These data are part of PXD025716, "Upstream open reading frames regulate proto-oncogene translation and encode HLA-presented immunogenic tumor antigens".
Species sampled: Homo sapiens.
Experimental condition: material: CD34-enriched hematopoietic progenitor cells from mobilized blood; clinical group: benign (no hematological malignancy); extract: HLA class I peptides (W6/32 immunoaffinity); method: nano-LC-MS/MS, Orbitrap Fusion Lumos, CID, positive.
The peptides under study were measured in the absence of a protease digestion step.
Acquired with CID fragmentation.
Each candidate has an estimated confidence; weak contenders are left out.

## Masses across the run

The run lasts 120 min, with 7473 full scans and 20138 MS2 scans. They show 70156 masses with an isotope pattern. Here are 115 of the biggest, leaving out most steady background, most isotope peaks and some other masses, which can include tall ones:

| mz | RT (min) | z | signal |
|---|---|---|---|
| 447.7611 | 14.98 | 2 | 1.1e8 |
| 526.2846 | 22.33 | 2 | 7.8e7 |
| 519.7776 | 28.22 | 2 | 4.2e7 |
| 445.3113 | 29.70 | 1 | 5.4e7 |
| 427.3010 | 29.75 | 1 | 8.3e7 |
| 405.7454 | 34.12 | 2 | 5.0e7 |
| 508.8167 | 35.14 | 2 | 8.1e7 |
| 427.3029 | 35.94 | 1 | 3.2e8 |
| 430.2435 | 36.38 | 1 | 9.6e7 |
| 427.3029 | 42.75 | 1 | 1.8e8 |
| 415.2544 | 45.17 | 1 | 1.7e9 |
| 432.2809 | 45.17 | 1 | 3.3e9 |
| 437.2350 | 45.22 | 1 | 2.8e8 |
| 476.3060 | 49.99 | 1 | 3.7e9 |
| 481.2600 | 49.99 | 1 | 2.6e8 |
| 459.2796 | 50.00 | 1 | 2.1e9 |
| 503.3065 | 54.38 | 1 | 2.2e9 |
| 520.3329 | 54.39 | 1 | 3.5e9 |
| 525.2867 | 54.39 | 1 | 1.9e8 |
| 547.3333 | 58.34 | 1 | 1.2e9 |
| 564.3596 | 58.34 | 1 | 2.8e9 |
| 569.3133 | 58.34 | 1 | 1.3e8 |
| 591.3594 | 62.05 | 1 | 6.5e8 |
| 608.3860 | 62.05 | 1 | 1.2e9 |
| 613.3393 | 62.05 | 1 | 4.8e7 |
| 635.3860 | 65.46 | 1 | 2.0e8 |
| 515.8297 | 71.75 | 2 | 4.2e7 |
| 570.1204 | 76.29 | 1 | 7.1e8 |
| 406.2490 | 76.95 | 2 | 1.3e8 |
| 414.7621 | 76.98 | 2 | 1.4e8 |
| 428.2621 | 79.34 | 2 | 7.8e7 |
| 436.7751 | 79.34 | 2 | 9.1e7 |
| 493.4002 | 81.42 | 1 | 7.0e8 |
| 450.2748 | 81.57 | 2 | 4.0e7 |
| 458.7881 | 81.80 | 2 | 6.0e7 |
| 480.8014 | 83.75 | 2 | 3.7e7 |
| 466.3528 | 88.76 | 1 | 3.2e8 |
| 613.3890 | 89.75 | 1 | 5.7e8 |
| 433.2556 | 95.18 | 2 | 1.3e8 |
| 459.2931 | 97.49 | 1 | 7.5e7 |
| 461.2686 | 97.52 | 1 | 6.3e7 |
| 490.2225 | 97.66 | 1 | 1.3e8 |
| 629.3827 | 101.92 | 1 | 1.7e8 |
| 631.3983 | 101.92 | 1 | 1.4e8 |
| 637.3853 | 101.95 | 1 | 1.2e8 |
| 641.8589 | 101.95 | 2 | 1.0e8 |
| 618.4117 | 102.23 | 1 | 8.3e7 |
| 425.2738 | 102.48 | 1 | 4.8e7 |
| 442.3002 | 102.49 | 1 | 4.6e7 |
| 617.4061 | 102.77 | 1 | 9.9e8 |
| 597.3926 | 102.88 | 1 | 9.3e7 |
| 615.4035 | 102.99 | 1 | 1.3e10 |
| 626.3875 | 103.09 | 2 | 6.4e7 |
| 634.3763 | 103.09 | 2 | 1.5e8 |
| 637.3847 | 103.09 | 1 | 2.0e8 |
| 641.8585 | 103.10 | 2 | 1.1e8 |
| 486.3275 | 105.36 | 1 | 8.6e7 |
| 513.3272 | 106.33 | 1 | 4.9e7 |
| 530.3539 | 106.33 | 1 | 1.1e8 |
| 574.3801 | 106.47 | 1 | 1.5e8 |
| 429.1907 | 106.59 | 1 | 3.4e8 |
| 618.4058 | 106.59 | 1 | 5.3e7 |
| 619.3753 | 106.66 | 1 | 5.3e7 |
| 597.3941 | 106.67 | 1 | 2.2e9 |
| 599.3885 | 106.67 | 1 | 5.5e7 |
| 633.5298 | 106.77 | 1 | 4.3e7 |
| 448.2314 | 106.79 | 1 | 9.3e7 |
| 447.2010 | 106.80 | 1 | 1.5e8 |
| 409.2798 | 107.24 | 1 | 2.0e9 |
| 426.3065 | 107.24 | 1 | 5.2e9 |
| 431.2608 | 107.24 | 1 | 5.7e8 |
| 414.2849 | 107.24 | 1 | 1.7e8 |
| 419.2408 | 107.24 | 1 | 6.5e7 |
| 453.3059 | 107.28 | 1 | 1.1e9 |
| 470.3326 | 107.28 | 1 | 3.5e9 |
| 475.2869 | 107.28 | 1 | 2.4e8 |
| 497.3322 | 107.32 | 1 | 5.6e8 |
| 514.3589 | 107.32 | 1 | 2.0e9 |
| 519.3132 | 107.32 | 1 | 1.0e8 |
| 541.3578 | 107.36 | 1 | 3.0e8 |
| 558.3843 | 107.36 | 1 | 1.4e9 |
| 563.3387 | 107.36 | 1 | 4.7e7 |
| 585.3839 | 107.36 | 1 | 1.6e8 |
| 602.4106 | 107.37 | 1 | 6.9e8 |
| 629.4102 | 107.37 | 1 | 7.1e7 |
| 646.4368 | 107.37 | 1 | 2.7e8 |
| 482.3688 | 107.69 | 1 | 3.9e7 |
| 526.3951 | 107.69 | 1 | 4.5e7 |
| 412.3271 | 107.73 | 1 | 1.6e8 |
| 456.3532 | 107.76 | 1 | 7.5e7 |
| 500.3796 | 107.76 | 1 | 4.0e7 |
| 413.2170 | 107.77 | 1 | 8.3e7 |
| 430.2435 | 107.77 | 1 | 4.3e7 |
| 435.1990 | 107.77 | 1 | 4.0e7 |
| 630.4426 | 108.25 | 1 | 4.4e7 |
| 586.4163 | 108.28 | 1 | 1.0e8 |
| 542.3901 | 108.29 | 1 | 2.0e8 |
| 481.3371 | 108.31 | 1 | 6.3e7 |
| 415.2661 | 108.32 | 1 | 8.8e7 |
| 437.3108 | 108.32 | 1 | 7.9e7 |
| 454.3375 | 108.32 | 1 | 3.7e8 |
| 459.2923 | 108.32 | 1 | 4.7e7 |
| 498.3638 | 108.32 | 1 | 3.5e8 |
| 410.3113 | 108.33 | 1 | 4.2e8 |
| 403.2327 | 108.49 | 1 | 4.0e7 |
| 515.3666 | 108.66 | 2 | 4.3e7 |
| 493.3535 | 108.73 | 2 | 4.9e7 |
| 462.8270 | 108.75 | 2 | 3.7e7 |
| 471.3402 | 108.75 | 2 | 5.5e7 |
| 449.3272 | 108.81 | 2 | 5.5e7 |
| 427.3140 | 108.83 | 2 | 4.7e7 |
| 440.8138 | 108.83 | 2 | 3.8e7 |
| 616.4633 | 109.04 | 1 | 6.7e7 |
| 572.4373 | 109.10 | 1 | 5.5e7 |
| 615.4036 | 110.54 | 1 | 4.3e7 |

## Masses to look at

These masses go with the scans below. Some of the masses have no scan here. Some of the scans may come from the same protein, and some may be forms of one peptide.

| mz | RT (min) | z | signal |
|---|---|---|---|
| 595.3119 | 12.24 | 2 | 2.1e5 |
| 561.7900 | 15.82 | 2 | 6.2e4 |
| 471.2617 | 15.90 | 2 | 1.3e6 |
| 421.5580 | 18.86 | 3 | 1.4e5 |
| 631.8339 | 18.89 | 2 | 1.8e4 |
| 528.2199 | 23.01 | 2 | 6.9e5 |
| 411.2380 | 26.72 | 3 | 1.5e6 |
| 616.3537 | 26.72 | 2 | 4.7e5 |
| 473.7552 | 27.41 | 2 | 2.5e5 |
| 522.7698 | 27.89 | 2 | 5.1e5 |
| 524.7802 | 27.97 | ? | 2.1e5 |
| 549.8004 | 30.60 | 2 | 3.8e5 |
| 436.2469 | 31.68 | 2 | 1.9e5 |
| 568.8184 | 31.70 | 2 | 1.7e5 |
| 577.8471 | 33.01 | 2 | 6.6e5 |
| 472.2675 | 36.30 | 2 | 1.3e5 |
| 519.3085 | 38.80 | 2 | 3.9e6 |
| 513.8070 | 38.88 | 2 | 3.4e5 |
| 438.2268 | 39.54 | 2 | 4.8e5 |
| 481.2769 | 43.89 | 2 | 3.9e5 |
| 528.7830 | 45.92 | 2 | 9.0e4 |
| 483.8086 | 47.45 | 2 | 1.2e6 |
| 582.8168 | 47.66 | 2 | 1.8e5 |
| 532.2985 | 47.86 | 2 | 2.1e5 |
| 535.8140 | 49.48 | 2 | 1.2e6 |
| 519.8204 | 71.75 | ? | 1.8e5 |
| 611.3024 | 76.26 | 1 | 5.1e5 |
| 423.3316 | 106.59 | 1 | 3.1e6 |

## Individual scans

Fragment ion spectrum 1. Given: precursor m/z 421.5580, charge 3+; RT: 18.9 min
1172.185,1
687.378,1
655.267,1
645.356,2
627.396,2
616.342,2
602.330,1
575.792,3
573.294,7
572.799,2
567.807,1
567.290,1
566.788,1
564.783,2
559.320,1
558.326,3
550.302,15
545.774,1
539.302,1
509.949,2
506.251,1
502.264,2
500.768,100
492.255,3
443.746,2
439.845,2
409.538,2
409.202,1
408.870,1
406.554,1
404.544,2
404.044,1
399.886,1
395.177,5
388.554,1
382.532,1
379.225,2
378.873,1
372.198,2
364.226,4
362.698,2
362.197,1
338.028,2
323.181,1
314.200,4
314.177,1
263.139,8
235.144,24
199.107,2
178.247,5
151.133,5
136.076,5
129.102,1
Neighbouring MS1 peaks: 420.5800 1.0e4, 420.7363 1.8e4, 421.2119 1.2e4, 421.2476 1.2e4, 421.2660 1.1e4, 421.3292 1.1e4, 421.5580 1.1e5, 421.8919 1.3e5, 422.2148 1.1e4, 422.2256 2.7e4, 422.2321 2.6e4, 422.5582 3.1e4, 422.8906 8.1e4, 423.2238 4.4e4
Annotated peaks: 136.076: immonium Y | 235.144: a2 | 263.139: b2 | 379.225: y7^2 | 443.746: y8^2 | 492.255: y9-17^2 | 500.768: y9^2 | 550.302: y10^2 | 564.783: b10-17^2 | 573.294: b10^2
Candidate: YVNERNARAAV
Probability correct: 0.99
Source protein: Heterogeneous nuclear ribonucleoproteins C1/C2 (HNRNPC, P07910)

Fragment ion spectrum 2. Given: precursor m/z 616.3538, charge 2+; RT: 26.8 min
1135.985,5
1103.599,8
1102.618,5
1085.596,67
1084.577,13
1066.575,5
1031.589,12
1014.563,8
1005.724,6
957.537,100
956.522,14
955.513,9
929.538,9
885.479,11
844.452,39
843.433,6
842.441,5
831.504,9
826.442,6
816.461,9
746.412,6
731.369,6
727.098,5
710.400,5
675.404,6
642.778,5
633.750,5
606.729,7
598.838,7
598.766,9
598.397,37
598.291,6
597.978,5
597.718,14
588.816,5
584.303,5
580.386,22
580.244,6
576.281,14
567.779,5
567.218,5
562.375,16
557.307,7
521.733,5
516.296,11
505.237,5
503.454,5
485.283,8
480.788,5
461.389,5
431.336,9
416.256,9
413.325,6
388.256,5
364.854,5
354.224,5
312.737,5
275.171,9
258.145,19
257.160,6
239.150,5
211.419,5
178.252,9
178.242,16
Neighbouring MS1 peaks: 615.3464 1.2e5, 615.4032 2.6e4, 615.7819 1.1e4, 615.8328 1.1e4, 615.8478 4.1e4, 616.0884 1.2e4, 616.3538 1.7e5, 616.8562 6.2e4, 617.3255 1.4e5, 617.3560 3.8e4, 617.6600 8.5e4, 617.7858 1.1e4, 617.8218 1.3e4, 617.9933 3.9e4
Annotated peaks: 257.160: y2-18 | 258.145: y2-17 | 275.171: y2 | 388.256: y3 | 416.256: y7^2 | 516.296: y9^2 | 557.307: b5 | 675.404: y6 | 731.369: b7 | 816.461: a8 | 826.442: b8-18 | 831.504: y7 | 844.452: b8 | 929.538: a9 | 957.537: b9 | 1014.563: y9-17 | 1031.589: y9 | 1085.596: b10
Candidate: SLAERSSLLQK
Probability correct: 0.99
Source protein: Microtubule-actin cross-linking factor 1, isoforms 1/2/3/4/5 (MACF1, Q9UPN3)

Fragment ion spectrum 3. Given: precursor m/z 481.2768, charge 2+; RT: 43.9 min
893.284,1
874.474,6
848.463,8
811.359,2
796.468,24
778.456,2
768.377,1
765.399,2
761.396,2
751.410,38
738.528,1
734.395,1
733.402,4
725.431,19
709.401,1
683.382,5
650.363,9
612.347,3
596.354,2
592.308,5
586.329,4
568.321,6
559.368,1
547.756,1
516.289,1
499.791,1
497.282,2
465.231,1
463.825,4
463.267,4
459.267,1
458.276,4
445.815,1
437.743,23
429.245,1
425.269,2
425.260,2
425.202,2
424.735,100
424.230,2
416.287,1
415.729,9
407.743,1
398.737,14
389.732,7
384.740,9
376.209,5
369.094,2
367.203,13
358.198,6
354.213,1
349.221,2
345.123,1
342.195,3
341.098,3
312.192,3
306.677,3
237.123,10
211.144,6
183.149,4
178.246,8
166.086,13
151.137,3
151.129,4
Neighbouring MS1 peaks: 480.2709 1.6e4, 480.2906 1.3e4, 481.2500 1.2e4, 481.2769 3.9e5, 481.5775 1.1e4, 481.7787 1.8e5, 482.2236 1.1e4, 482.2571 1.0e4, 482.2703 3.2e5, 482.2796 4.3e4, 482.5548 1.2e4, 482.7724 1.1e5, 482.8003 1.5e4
Annotated peaks: 166.086: y1 | 183.149: a2 | 211.144: b2 | 237.123: y2 | 306.677: b6^2 | 312.192: b3 | 354.213: b7-18^2 | 367.203: y7-18^2 | 376.209: y7^2 | 389.732: b8-18^2 | 398.737: b8^2 | 415.729: y8-18^2 | 424.735: y8^2 | 612.347: b6 | 650.363: y6 | 725.431: b7 | 733.402: y7-18 | 751.410: y7 | 778.456: b8-18 | 796.468: b8 | 848.463: y8
Candidate: LPTGRSIAF
Probability correct: 0.99
Source protein: WD repeat-containing protein 11 (WDR11, Q9BZH6)

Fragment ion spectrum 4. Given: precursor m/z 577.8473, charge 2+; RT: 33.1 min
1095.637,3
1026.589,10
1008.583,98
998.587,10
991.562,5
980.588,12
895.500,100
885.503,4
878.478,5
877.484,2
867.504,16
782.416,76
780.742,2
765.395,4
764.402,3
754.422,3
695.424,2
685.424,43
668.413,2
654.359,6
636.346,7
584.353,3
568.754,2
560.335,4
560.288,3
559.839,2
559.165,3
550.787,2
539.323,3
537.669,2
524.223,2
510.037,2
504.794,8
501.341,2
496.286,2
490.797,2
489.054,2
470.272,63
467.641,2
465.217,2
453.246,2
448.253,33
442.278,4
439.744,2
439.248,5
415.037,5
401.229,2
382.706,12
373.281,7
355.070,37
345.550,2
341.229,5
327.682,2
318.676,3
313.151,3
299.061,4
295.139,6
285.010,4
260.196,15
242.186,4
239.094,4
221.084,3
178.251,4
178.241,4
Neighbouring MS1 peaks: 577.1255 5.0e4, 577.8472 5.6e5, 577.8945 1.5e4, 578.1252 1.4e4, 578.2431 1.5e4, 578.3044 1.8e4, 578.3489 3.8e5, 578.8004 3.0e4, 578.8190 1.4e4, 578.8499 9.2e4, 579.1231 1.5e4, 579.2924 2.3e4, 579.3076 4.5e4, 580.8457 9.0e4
Annotated peaks: 242.186: y2-18 | 260.196: y2 | 295.139: PSQ-18 internal | 313.151: PSQ internal | 318.676: b6-18^2 | 327.682: b6^2 | 341.229: b3 | 373.281: y3 | 382.706: b7-18^2 | 439.248: b8-18^2 | 439.744: b8-17^2 | 442.278: a4 | 448.253: b8^2 | 453.246: b4-17 | 470.272: b4 | 490.797: y9-18^2 | 496.286: b9-17^2 | 501.341: y4 | 504.794: b9^2 | 539.323: PSQLL internal | 636.346: b6-18 | 654.359: b6 | 685.424: y6 | 754.422: a7 | 764.402: b7-18 | 765.395: b7-17 | 782.416: b7 | 867.504: a8 | 877.484: b8-18 | 878.478: b8-17 | 885.503: y8 | 895.500: b8 | 980.588: a9 | 991.562: b9-17 | 998.587: y9 | 1008.583: b9
Candidate: RLAEPSQLLK
Probability correct: 0.99
Source protein: Junction plakoglobin (JUP, P14923)

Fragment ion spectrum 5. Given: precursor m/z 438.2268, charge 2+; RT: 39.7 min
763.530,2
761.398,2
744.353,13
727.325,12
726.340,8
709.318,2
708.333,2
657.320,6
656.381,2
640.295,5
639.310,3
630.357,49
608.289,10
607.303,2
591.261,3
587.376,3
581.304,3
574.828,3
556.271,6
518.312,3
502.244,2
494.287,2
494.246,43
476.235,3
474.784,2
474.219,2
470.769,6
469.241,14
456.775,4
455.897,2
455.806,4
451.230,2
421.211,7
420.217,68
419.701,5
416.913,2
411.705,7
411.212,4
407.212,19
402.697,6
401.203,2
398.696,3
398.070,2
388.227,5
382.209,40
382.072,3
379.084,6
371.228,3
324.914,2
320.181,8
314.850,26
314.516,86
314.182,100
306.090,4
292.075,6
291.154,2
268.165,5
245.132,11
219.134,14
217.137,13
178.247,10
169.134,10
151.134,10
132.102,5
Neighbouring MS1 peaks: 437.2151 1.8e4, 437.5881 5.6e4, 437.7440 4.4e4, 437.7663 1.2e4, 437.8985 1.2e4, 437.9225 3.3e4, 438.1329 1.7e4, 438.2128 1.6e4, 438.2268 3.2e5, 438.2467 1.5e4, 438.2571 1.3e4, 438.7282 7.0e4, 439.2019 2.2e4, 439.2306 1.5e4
Annotated peaks: 132.102: y1 | 219.134: y2 | 268.165: b3 | 320.181: y3 | 382.209: b4 | 407.212: y4 | 451.230: b5-18 | 469.241: b5 | 476.235: y5-18 | 494.246: y5 | 556.271: b6 | 591.261: y6-17 | 608.289: y6 | 639.310: b7-18 | 640.295: b7-17 | 657.320: b7 | 726.340: b8-18 | 727.325: b8-17 | 744.353: b8
Candidate: GPLNSSTSL
Probability correct: 0.99
Source protein: Histone-lysine N-methyltransferase 2A (KMT2A, Q03164)

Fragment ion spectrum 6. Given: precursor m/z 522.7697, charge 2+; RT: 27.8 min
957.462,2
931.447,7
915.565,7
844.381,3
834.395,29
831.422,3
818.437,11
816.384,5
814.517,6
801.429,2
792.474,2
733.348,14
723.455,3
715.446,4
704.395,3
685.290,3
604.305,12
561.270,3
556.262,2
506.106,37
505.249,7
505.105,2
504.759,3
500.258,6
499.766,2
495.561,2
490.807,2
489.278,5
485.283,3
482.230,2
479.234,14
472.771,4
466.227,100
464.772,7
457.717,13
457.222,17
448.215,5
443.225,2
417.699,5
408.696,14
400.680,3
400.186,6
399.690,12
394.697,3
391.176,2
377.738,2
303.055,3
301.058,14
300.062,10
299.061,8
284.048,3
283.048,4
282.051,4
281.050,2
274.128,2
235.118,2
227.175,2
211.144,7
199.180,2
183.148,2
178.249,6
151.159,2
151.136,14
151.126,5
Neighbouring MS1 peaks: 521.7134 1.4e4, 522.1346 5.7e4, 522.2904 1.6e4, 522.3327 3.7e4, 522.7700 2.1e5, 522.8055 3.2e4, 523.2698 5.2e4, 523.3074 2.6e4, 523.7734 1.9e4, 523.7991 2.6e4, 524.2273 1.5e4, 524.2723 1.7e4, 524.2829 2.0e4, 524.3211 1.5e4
Annotated peaks: 183.148: a2 | 211.144: b2 | 408.696: y7-18^2 | 417.699: y7^2 | 448.215: b8-18^2 | 457.222: b8^2 | 457.717: y8-17^2 | 466.227: y8^2 | 489.278: y4 | 556.262: b5 | 604.305: y5 | 733.348: y6 | 816.384: y7-18 | 834.395: y7 | 931.447: y8
Candidate: LPTEDRSNL
Probability correct: 0.99
Source protein: Geranylgeranyl transferase type-1 subunit beta (PGGT1B, P53609)

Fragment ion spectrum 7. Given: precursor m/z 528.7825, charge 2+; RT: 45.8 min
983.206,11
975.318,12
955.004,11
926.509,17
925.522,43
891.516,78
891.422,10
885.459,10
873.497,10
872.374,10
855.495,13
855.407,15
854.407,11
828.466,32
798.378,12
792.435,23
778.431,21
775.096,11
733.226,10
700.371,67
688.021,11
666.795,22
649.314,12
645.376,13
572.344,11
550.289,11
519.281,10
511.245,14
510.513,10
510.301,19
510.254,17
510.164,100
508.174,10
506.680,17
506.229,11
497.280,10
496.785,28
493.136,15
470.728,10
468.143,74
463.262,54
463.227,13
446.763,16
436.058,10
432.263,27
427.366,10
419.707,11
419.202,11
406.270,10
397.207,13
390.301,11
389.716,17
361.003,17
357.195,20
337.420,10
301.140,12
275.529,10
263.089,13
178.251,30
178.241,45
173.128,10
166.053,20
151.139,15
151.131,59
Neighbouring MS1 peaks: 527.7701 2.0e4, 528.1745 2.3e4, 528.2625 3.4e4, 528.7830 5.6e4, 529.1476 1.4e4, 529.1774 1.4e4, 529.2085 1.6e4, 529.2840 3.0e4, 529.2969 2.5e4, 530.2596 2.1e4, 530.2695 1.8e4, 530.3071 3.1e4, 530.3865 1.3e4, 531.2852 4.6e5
Annotated peaks: 166.053: y1 | 357.195: b3 | 389.716: b7^2 | 463.262: y8^2 | 496.785: p-64^2 | 700.371: y6 | 778.431: b7 | 828.466: y7 | 873.497: b8-18 | 891.516: b8 | 925.522: y8
Candidate: MPKPPNLIM(+15.99)
Probability correct: 0.99
Source protein: Transcriptional regulator ATRX (ATRX, P46100)

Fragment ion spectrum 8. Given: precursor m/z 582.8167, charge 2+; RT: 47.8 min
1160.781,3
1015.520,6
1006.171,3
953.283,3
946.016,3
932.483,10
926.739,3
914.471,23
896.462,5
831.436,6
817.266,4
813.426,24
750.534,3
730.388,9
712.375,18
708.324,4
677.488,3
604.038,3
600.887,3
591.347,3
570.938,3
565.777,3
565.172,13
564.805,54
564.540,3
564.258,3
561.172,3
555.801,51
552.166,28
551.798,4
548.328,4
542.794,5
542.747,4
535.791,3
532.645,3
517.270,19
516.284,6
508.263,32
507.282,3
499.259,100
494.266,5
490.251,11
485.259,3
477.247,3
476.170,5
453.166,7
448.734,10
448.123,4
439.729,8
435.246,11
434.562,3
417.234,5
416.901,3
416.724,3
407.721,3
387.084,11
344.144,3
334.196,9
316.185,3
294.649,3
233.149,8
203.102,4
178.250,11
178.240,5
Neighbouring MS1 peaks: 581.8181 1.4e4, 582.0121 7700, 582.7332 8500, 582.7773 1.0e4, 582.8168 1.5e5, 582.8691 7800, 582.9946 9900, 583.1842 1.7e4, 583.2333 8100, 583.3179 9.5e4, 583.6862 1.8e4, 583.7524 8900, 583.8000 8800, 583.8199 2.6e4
Annotated peaks: 233.149: y2 | 316.185: y3-18 | 334.196: y3 | 417.234: y4-18 | 435.246: y4 | 508.263: b9-18^2 | 517.270: b9^2 | 548.328: y5 | 712.375: b6-18 | 730.388: b6 | 813.426: b7-18 | 831.436: b7 | 914.471: b8-18 | 932.483: b8 | 1015.520: b9-18
Candidate: EPRYALTTTL
Probability correct: 0.99
Source protein: MYG1 exonuclease (MYG1, Q9HB07)

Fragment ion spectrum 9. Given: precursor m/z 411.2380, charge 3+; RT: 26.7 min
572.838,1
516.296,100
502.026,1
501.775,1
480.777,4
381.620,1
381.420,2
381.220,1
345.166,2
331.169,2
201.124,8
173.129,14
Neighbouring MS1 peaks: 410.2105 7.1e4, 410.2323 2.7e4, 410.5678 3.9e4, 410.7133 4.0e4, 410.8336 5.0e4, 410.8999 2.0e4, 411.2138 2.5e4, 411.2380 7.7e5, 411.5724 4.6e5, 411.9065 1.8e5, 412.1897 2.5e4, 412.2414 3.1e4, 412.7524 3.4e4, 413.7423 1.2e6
Annotated peaks: 173.129: a2 | 201.124: b2 | 480.777: y8^2 | 516.296: y9^2 | 572.838: y10^2
Candidate: SLAERSSLLQK
Probability correct: 0.90
Source protein: Microtubule-actin cross-linking factor 1, isoforms 1/2/3/4/5 (MACF1, Q9UPN3)

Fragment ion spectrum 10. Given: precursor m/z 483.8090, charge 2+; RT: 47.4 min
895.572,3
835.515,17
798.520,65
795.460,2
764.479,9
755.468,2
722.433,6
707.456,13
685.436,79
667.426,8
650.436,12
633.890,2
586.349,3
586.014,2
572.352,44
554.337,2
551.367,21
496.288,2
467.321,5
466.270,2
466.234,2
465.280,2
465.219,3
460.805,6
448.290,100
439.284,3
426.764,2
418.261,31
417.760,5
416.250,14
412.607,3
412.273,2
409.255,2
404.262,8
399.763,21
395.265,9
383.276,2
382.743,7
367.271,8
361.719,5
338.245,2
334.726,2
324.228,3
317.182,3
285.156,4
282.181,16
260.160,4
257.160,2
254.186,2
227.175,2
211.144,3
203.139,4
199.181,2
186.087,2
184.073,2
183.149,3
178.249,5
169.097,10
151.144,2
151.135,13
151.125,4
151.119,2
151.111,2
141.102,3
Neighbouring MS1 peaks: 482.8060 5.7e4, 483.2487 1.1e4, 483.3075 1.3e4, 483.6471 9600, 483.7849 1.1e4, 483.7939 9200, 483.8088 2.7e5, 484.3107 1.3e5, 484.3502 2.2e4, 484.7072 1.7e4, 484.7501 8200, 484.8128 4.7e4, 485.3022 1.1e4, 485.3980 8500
Annotated peaks: 141.102: a2 | 169.097: b2 | 183.149: PI-28 internal | 186.087: GGA internal | 199.181: II-28 internal | 203.139: y2 | 211.144: PI internal | 227.175: II internal | 254.186: a3 | 260.160: y3 | 282.181: b3 | 285.156: VGGA internal | 317.182: y4 | 324.228: PII internal | 367.271: a4 | 382.743: b8^2 | 383.276: IIR internal | 395.265: b4 | 399.763: y8^2 | 409.255: b9-18^2 | 416.250: y5 | 418.261: b9^2 | 448.290: y9^2 | 551.367: b5 | 572.352: y6 | 650.436: b6 | 685.436: y7 | 707.456: b7 | 764.479: b8 | 798.520: y8 | 835.515: b9 | 895.572: y9
Candidate: APIIRVGGAL
Probability correct: 0.99
Source protein: Mitotic checkpoint serine/threonine-protein kinase BUB1 beta (BUB1B, O60566)

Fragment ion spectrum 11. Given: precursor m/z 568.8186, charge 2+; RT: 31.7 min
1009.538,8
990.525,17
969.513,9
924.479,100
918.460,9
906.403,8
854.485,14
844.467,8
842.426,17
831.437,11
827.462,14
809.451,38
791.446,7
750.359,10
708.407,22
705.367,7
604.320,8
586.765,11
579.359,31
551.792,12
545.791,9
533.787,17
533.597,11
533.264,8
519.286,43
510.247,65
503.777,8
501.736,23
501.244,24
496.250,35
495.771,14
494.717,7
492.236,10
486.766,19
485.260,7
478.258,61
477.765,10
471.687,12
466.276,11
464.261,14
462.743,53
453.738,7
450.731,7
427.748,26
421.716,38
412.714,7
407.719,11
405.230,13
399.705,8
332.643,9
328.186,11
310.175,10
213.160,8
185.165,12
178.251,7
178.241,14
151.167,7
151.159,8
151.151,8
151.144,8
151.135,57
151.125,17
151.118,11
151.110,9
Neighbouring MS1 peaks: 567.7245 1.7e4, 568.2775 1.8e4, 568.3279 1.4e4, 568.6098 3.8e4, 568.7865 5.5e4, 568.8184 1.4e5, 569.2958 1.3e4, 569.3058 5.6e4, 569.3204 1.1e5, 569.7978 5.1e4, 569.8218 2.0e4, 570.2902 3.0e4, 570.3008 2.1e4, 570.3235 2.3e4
Annotated peaks: 185.165: a2 | 213.160: b2 | 310.175: y2 | 328.186: b3 | 405.230: y6^2 | 453.738: y7-18^2 | 462.743: y7^2 | 466.276: y3 | 486.766: b8-18^2 | 495.771: b8^2 | 519.286: y8^2 | 579.359: y4 | 708.407: y5 | 791.446: y6-18 | 809.451: y6 | 827.462: b7 | 924.479: y7 | 990.525: b8
Candidate: VLDTELRYK
Probability correct: 0.99
Source protein: Protein SON (SON, P18583)

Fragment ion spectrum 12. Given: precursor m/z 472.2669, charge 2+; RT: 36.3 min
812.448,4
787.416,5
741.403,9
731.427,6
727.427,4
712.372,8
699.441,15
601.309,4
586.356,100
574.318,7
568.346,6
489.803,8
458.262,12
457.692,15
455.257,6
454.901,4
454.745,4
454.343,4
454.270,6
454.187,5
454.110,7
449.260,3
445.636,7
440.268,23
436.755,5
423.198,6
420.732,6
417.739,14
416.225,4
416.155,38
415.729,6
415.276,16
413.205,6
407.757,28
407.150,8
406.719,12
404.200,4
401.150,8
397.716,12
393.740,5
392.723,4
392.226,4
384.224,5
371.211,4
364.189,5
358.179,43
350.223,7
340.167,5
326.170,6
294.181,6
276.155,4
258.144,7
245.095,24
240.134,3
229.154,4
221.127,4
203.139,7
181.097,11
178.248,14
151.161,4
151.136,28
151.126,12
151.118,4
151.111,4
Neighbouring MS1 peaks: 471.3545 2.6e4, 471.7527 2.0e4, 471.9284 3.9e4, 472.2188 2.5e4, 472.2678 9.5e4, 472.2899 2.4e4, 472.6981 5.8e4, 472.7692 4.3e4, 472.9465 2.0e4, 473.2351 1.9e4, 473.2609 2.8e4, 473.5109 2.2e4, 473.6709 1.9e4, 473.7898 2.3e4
Annotated peaks: 181.097: b2-64 | 203.139: y2 | 245.095: b2 | 294.181: b3-64 | 340.167: b3-18 | 350.223: y7^2 | 358.179: b3 | 384.224: PGTK internal | 397.716: b8-18^2 | 406.719: b8^2 | 440.268: p-64^2 | 568.346: y6-18 | 586.356: y6 | 699.441: y7 | 741.403: b7
Candidate: M(+15.99)PLPGTKAL
Probability correct: 0.98
Source protein: Synergin gamma (SYNRG, Q9UMZ2)

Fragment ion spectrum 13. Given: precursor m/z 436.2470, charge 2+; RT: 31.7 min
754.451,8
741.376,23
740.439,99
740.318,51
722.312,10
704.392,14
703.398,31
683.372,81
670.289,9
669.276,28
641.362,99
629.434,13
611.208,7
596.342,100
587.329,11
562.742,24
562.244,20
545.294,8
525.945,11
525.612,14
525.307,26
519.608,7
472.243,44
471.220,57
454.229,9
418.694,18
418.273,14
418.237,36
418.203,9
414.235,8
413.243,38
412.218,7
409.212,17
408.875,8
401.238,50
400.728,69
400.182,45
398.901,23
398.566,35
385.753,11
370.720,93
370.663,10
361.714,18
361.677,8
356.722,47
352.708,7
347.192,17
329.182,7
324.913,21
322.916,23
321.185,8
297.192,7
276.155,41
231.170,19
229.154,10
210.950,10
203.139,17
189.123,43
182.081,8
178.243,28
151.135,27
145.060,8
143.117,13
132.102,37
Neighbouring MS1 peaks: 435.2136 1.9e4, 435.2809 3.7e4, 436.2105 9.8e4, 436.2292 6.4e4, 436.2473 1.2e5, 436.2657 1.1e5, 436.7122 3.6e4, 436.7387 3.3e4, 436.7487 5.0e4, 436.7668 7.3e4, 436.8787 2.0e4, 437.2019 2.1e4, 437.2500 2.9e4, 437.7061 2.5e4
Annotated peaks: 132.102: y1 | 189.123: y2 | 276.155: y3 | 297.192: b3 | 329.182: y4-18 | 347.192: y4 | 400.728: y8^2 | 412.218: b4 | 525.307: b5 | 596.342: b6 | 683.372: b7 | 703.398: y7
Candidate: APKDIASGL
Probability correct: 0.99
Source protein: Ceruloplasmin (CP, P00450)

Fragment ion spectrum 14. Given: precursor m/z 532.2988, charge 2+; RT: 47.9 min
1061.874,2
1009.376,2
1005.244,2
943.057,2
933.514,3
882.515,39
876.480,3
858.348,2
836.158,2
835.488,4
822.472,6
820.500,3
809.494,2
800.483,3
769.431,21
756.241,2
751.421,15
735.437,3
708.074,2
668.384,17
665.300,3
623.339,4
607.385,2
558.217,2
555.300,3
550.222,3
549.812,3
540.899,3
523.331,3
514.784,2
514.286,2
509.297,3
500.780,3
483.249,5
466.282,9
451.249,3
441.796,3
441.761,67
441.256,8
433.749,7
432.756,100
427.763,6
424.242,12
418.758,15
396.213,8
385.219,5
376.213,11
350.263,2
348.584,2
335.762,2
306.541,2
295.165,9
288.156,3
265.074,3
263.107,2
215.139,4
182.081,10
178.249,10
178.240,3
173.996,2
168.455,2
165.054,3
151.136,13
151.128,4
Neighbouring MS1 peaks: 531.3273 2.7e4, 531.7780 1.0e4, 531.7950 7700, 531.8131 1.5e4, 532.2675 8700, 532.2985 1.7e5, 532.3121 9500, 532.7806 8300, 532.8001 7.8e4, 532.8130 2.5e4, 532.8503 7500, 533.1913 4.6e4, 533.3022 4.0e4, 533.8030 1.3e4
Annotated peaks: 182.081: y1 | 215.139: IT internal | 295.165: y2 | 376.213: b7-18^2 | 385.219: b7^2 | 396.213: y3 | 432.756: b8-18^2 | 441.256: b4 | 441.761: b8^2 | 509.297: y4 | 555.300: b5 | 623.339: y5 | 668.384: b6 | 751.421: b7-18 | 769.431: b7 | 882.515: b8
Candidate: NRGINITIY
Probability correct: 0.99
Source protein: EF-hand domain-containing protein 1 (EFHC1, Q5JVL4)

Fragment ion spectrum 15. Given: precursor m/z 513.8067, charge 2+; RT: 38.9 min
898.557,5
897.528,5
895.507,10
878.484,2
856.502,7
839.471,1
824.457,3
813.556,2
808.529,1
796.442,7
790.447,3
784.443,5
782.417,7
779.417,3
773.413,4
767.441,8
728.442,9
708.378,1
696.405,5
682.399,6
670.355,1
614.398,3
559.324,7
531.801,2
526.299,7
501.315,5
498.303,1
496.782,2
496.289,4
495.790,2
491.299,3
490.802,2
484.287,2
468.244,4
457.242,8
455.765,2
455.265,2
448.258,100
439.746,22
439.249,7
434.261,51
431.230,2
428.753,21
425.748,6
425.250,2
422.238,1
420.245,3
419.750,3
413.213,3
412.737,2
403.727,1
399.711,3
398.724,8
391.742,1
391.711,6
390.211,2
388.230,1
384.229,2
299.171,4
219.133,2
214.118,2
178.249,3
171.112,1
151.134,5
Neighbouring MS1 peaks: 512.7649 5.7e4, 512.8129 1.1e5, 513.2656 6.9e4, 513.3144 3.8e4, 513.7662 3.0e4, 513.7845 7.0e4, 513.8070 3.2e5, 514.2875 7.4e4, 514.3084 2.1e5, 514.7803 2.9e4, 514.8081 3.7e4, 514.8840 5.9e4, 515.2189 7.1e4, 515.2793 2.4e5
Annotated peaks: 171.112: b2 | 214.118: NV internal | 299.171: b3 | 390.211: b7-17^2 | 398.724: b7^2 | 413.213: b4 | 428.753: y7^2 | 439.249: b8-18^2 | 439.746: b8-17^2 | 448.258: b8^2 | 484.287: y4-17 | 498.303: a5 | 501.315: y4 | 526.299: b5 | 614.398: y5 | 682.399: b6 | 728.442: y6 | 779.417: b7-17 | 796.442: b7 | 839.471: y7-17 | 856.502: y7 | 878.484: b8-17 | 895.507: b8
Candidate: AVQNIRNVL
Probability correct: 0.99
Source protein: E3 ubiquitin-protein ligase HERC2 (HERC2, O95714) (or a close relative)
Likely interfering peptide: LPRETVAGAL/2 at m/z 513.80, with 496.289: b4 | 696.405: b6 | 767.441: b7 | 824.457: b8

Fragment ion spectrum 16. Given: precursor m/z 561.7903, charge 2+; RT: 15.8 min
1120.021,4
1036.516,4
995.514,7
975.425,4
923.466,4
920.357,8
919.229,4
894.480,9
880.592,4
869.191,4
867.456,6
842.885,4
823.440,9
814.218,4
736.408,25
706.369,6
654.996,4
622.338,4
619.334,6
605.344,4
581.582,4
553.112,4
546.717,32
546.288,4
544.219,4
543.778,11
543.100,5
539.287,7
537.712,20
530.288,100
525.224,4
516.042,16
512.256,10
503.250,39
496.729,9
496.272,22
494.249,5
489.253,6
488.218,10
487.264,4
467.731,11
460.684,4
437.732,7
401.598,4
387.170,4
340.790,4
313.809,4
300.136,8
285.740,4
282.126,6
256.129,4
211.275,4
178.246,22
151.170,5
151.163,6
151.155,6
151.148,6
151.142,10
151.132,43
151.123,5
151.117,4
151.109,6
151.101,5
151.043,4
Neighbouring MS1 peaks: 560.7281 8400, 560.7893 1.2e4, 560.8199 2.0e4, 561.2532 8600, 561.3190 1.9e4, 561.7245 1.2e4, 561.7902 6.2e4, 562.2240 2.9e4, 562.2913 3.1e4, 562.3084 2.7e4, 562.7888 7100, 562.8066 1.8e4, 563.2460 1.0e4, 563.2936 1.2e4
Annotated peaks: 256.129: PAS internal | 282.126: b3-18 | 300.136: b3 | 387.170: b4 | 467.731: b9^2 | 487.264: y10-18^2 | 494.249: b10-18^2 | 496.272: y10^2 | 503.250: b10^2 | 619.334: PQKGHA internal | 622.338: y6-17 | 736.408: y7 | 823.440: y8 | 894.480: y9
Candidate: MPASPQKGHAV
Probability correct: 0.99
Source protein: Dynamin-1-like protein (DNM1L, O00429)

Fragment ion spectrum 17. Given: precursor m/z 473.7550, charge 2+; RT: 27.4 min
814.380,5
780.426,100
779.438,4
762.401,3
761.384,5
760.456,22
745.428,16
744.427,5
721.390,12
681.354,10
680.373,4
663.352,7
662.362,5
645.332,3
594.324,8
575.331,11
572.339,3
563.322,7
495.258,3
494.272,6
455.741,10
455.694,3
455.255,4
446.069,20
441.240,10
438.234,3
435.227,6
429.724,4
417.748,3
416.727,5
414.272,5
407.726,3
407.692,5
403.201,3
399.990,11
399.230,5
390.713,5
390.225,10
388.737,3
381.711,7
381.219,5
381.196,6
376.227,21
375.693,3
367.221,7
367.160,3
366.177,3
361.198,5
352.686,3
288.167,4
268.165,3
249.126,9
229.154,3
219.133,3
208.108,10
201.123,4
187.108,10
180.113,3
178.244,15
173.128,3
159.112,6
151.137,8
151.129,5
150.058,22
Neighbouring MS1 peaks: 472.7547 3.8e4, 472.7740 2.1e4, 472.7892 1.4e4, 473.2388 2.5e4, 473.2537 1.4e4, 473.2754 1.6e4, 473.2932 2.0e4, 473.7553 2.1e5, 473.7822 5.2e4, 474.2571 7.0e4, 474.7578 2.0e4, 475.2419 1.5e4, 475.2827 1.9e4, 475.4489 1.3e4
Annotated peaks: 150.058: y1 | 159.112: VS-28 internal | 187.108: VS internal | 208.108: b2-18 | 249.126: y2 | 352.686: y7-17^2 | 361.198: y7^2 | 366.177: b4-18 | 367.160: b4-17 | 390.225: b8-18^2 | 390.713: b8-17^2 | 399.230: b8^2 | 414.272: KVSV internal | 435.227: y4 | 494.272: b5-18 | 495.258: b5-17 | 563.322: y5 | 594.324: b6-17 | 680.373: b7-18 | 681.354: b7-17 | 721.390: y7 | 779.438: b8-18 | 780.426: b8-17
Candidate: QPSAKVSVM
Probability correct: 0.99
Source protein: CDK5 regulatory subunit-associated protein 2 (CDK5RAP2, Q96SN8)

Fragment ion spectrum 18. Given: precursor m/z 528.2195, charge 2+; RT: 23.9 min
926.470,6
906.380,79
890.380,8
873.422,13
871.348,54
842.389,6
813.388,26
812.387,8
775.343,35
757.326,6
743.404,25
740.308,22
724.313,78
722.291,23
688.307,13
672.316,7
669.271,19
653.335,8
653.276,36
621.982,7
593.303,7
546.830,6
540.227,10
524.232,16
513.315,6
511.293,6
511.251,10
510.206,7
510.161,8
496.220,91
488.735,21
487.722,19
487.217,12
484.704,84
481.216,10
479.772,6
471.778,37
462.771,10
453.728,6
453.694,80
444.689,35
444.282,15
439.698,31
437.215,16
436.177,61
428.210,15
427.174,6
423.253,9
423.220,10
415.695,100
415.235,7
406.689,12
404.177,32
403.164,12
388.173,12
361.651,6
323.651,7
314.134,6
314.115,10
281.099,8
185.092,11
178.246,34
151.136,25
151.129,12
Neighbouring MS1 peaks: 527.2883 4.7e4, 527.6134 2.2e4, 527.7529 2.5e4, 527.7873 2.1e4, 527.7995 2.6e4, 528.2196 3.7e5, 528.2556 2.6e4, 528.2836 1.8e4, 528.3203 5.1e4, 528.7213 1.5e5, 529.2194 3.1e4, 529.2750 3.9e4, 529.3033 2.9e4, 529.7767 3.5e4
Annotated peaks: 185.092: b2 | 281.099: y2 | 314.115: b3-18 | 388.173: b7^2 | 403.164: b4 | 404.177: y7-64^2 | 427.174: y7-18^2 | 436.177: y7^2 | 444.689: b8-18^2 | 453.694: b8^2 | 484.704: y8^2 | 496.220: p-64^2 | 524.232: y4 | 653.276: y5 | 688.307: b6 | 724.313: y6 | 757.326: b7-18 | 775.343: b7 | 871.348: y7 | 906.380: b8
Candidate: SPM(+15.99)AERSMM
Probability correct: 0.99
Source protein: Protein SON (SON, P18583)

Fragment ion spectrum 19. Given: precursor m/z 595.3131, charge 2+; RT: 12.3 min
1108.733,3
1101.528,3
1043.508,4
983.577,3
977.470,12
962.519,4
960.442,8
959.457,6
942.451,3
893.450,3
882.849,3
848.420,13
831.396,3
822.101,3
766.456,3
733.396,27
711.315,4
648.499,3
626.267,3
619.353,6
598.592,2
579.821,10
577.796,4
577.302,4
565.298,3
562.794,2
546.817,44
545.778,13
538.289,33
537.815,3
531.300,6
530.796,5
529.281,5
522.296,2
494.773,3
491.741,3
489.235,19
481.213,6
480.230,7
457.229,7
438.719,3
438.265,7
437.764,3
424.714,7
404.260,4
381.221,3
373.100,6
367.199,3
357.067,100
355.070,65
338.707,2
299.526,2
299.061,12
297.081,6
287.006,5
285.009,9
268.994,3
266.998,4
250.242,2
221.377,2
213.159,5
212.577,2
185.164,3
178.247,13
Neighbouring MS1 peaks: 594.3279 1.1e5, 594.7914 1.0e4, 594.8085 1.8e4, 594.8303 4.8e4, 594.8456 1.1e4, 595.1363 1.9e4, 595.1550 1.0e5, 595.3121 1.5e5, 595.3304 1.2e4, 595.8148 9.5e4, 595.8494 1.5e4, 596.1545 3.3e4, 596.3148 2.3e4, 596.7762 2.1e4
Annotated peaks: 185.164: a2 | 213.159: b2 | 367.199: y6^2 | 404.260: y3 | 424.714: y7^2 | 457.229: b4 | 480.230: y8-18^2 | 489.235: y8^2 | 545.778: y9^2 | 619.353: y5 | 733.396: y6 | 831.396: y7-17 | 848.420: y7 | 959.457: y8-18 | 960.442: y8-17 | 977.470: y8 | 1043.508: b9
Candidate: VLEDNSQRTK
Probability correct: 0.99
Source protein: Microtubule-actin cross-linking factor 1, isoforms 1/2/3/4/5 (MACF1, Q9UPN3)

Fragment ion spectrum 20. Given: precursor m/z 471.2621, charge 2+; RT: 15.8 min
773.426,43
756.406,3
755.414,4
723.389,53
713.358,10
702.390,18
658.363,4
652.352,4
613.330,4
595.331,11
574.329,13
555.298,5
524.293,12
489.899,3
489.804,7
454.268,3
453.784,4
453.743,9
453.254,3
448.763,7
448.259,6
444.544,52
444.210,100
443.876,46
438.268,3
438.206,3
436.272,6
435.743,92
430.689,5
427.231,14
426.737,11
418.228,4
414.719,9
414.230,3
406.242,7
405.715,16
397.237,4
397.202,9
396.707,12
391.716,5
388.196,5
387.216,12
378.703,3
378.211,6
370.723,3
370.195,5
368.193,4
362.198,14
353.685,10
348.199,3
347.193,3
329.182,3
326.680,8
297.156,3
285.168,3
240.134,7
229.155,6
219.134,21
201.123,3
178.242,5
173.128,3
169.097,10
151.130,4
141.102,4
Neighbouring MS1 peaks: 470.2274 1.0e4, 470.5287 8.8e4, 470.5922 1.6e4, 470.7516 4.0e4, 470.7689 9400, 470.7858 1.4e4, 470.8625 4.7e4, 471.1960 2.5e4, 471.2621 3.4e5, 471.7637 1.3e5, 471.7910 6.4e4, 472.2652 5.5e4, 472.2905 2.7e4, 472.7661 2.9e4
Annotated peaks: 141.102: a2 | 169.097: b2 | 201.123: y2-18 | 219.134: y2 | 240.134: b3 | 285.168: QR internal | 297.156: PAQ internal | 329.182: y3-18 | 347.193: y3 | 353.685: b7-17^2 | 362.198: b7^2 | 368.193: b4 | 378.211: y7-18^2 | 378.703: y7-17^2 | 387.216: y7^2 | 396.707: b8-18^2 | 397.202: b8-17^2 | 405.715: b8^2 | 418.228: y4 | 426.737: y8-18^2 | 427.231: y8-17^2 | 435.743: y8^2 | 453.254: PAQR internal | 524.293: b5 | 574.329: y5 | 595.331: b6 | 652.352: PAQRAQ internal | 702.390: y6 | 723.389: b7 | 755.414: y7-18 | 756.406: y7-17 | 773.426: y7
Candidate: APAQRAQSL
Probability correct: 0.99
Source protein: KN motif and ankyrin repeat domain-containing protein 2 (KANK2, Q63ZY3)

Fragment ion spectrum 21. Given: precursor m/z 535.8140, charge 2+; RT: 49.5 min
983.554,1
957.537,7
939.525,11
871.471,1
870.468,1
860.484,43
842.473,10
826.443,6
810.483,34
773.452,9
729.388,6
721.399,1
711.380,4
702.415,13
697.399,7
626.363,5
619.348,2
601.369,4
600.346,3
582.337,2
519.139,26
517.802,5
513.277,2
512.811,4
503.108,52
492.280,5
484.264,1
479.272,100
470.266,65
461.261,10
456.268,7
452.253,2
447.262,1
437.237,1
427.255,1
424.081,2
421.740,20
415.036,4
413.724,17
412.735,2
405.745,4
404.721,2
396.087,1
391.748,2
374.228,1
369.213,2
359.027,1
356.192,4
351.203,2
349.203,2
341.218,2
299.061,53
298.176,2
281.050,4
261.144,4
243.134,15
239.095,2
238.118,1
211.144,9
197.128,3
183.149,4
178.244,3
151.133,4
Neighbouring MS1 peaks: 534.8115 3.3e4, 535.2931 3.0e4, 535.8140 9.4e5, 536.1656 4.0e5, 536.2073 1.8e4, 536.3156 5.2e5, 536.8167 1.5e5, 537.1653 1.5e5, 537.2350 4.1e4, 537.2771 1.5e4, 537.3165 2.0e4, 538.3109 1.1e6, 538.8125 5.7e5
Annotated peaks: 183.149: a2 | 211.144: b2 | 243.134: y2-18 | 261.144: y2 | 298.176: b3 | 341.218: a4 | 349.203: b7^2 | 351.203: b4-18 | 369.213: b4 | 374.228: y3 | 405.745: b8^2 | 421.740: y8-18^2 | 427.255: y4-18 | 452.253: b5-18 | 461.261: b9-18^2 | 479.272: y9^2 | 513.277: PSATR internal | 601.369: y5 | 626.363: b6 | 697.399: b7 | 702.415: y6 | 773.452: y7 | 810.483: b8 | 842.473: y8-18 | 860.484: y8 | 939.525: b9 | 957.537: y9
Candidate: LPSATRALEL
Probability correct: 0.99
Source protein: Protein SON (SON, P18583)

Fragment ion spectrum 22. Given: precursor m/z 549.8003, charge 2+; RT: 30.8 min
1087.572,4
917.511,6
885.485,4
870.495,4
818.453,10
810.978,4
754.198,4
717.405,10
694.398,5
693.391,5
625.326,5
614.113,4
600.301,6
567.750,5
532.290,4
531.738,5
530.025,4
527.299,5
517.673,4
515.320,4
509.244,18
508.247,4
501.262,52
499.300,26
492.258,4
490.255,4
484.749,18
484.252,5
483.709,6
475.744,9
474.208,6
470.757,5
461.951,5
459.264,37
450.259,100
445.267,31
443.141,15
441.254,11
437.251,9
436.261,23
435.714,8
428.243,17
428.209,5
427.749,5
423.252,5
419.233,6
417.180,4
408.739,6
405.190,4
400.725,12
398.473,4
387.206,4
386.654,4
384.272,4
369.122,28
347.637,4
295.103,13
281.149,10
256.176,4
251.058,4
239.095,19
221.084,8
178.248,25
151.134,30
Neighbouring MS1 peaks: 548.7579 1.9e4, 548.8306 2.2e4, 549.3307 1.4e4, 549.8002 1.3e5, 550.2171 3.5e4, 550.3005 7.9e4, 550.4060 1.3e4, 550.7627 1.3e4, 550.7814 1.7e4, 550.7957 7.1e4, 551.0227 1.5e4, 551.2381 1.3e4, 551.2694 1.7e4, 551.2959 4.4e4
Annotated peaks: 256.176: b2 | 281.149: y2 | 384.272: b3 | 400.725: b7-18^2 | 450.259: b8-18^2 | 459.264: b8^2 | 499.300: b4 | 600.301: y5 | 717.405: b6 | 818.453: b7 | 917.511: b8
Candidate: RVKDFATVY
Probability correct: 0.99
Source protein: Apolipoprotein A-I (APOA1, P15497, Bos taurus), a common contaminant

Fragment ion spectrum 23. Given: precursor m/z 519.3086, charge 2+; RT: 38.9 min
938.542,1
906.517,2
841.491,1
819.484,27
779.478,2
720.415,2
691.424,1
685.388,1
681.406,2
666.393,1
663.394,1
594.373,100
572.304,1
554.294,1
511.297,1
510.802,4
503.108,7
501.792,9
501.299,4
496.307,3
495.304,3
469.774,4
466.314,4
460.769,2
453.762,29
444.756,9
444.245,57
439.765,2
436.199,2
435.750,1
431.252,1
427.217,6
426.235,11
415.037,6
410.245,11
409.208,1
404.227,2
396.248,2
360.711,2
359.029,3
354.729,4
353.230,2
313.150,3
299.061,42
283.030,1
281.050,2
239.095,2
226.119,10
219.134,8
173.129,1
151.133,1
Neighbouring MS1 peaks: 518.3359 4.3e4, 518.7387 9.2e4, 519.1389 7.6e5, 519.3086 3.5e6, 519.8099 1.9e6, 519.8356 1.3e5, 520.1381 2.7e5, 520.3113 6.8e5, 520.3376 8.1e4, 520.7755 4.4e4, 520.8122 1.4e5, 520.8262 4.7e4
Annotated peaks: 219.134: y2 | 226.119: QP internal | 313.150: PQS internal | 353.230: b3 | 410.245: b7^2 | 426.235: y4-18 | 427.217: y4-17 | 444.245: y4 | 444.756: b8-18^2 | 453.762: b8^2 | 460.769: y8-18^2 | 466.314: b4 | 469.774: y8^2 | 495.304: PRIQ internal | 554.294: y5-18 | 572.304: y5 | 594.373: b5 | 685.388: y6 | 691.424: b6 | 720.415: PRIQPQ internal | 819.484: b7 | 841.491: y7 | 906.517: b8 | 938.542: y8
Candidate: VPRIQPQSL
Probability correct: 0.99
Source protein: Protein kintoun (DNAAF2, Q9NVR5)

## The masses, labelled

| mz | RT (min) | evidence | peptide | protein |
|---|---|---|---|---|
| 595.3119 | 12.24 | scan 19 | VLEDNSQRTK | MACF1 |
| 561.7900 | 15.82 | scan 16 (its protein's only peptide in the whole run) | MPASPQKGHAV | DNM1L (rests on one peptide) |
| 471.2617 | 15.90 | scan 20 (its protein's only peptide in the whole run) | APAQRAQSL | KANK2 (rests on one peptide) |
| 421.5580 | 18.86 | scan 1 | YVNERNARAAV | HNRNPC |
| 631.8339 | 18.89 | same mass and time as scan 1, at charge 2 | YVNERNARAAV | HNRNPC |
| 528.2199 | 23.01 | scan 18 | SPM(+15.99)AERSMM | SON |
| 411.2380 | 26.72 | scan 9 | SLAERSSLLQK | MACF1 |
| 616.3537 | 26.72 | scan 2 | SLAERSSLLQK | MACF1 |
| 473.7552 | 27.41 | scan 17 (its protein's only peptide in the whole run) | QPSAKVSVM | CDK5RAP2 (rests on one peptide) |
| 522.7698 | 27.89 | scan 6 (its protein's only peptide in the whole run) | LPTEDRSNL | PGGT1B (rests on one peptide) |
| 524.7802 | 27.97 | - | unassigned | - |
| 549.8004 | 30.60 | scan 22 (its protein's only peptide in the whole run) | RVKDFATVY | APOA1 of Bos taurus, a contaminant (rests on one peptide) |
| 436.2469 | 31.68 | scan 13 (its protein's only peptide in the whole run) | APKDIASGL | CP (rests on one peptide) |
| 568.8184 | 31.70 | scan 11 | VLDTELRYK | SON |
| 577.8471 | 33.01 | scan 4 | RLAEPSQLLK | JUP |
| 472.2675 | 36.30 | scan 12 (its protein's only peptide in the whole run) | M(+15.99)PLPGTKAL | SYNRG (rests on one peptide) |
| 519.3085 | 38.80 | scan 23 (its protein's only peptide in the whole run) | VPRIQPQSL | DNAAF2 (rests on one peptide) |
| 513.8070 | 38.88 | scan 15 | AVQNIRNVL | HERC2 (or a close relative) |
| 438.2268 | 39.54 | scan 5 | GPLNSSTSL | KMT2A |
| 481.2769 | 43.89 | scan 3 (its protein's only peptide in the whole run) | LPTGRSIAF | WDR11 (rests on one peptide) |
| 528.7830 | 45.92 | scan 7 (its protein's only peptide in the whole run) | MPKPPNLIM(+15.99) | ATRX (rests on one peptide) |
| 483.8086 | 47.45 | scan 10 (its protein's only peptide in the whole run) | APIIRVGGAL | BUB1B (rests on one peptide) |
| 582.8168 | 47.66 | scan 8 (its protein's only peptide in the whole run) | EPRYALTTTL | MYG1 (rests on one peptide) |
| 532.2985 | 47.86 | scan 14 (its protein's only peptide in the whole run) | NRGINITIY | EFHC1 (rests on one peptide) |
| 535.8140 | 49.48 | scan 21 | LPSATRALEL | SON |
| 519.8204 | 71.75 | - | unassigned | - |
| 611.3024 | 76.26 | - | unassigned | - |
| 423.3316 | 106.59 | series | probably a PEG-type polymer or detergent, one of a series with steps of C2H4O | - |

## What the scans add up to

- Scans 2, 9 and 19: 2 peptides of Microtubule-actin cross-linking factor 1, isoforms 1/2/3/4/5 (MACF1, Q9UPN3). These scans cover residues 893-902 and 4099-4109 of its 7388 residues.
- Scans 11, 18 and 21: 3 peptides of Protein SON (SON, P18583). These scans cover residues 72-80, 575-584 and 1026-1034 of its 2426 residues.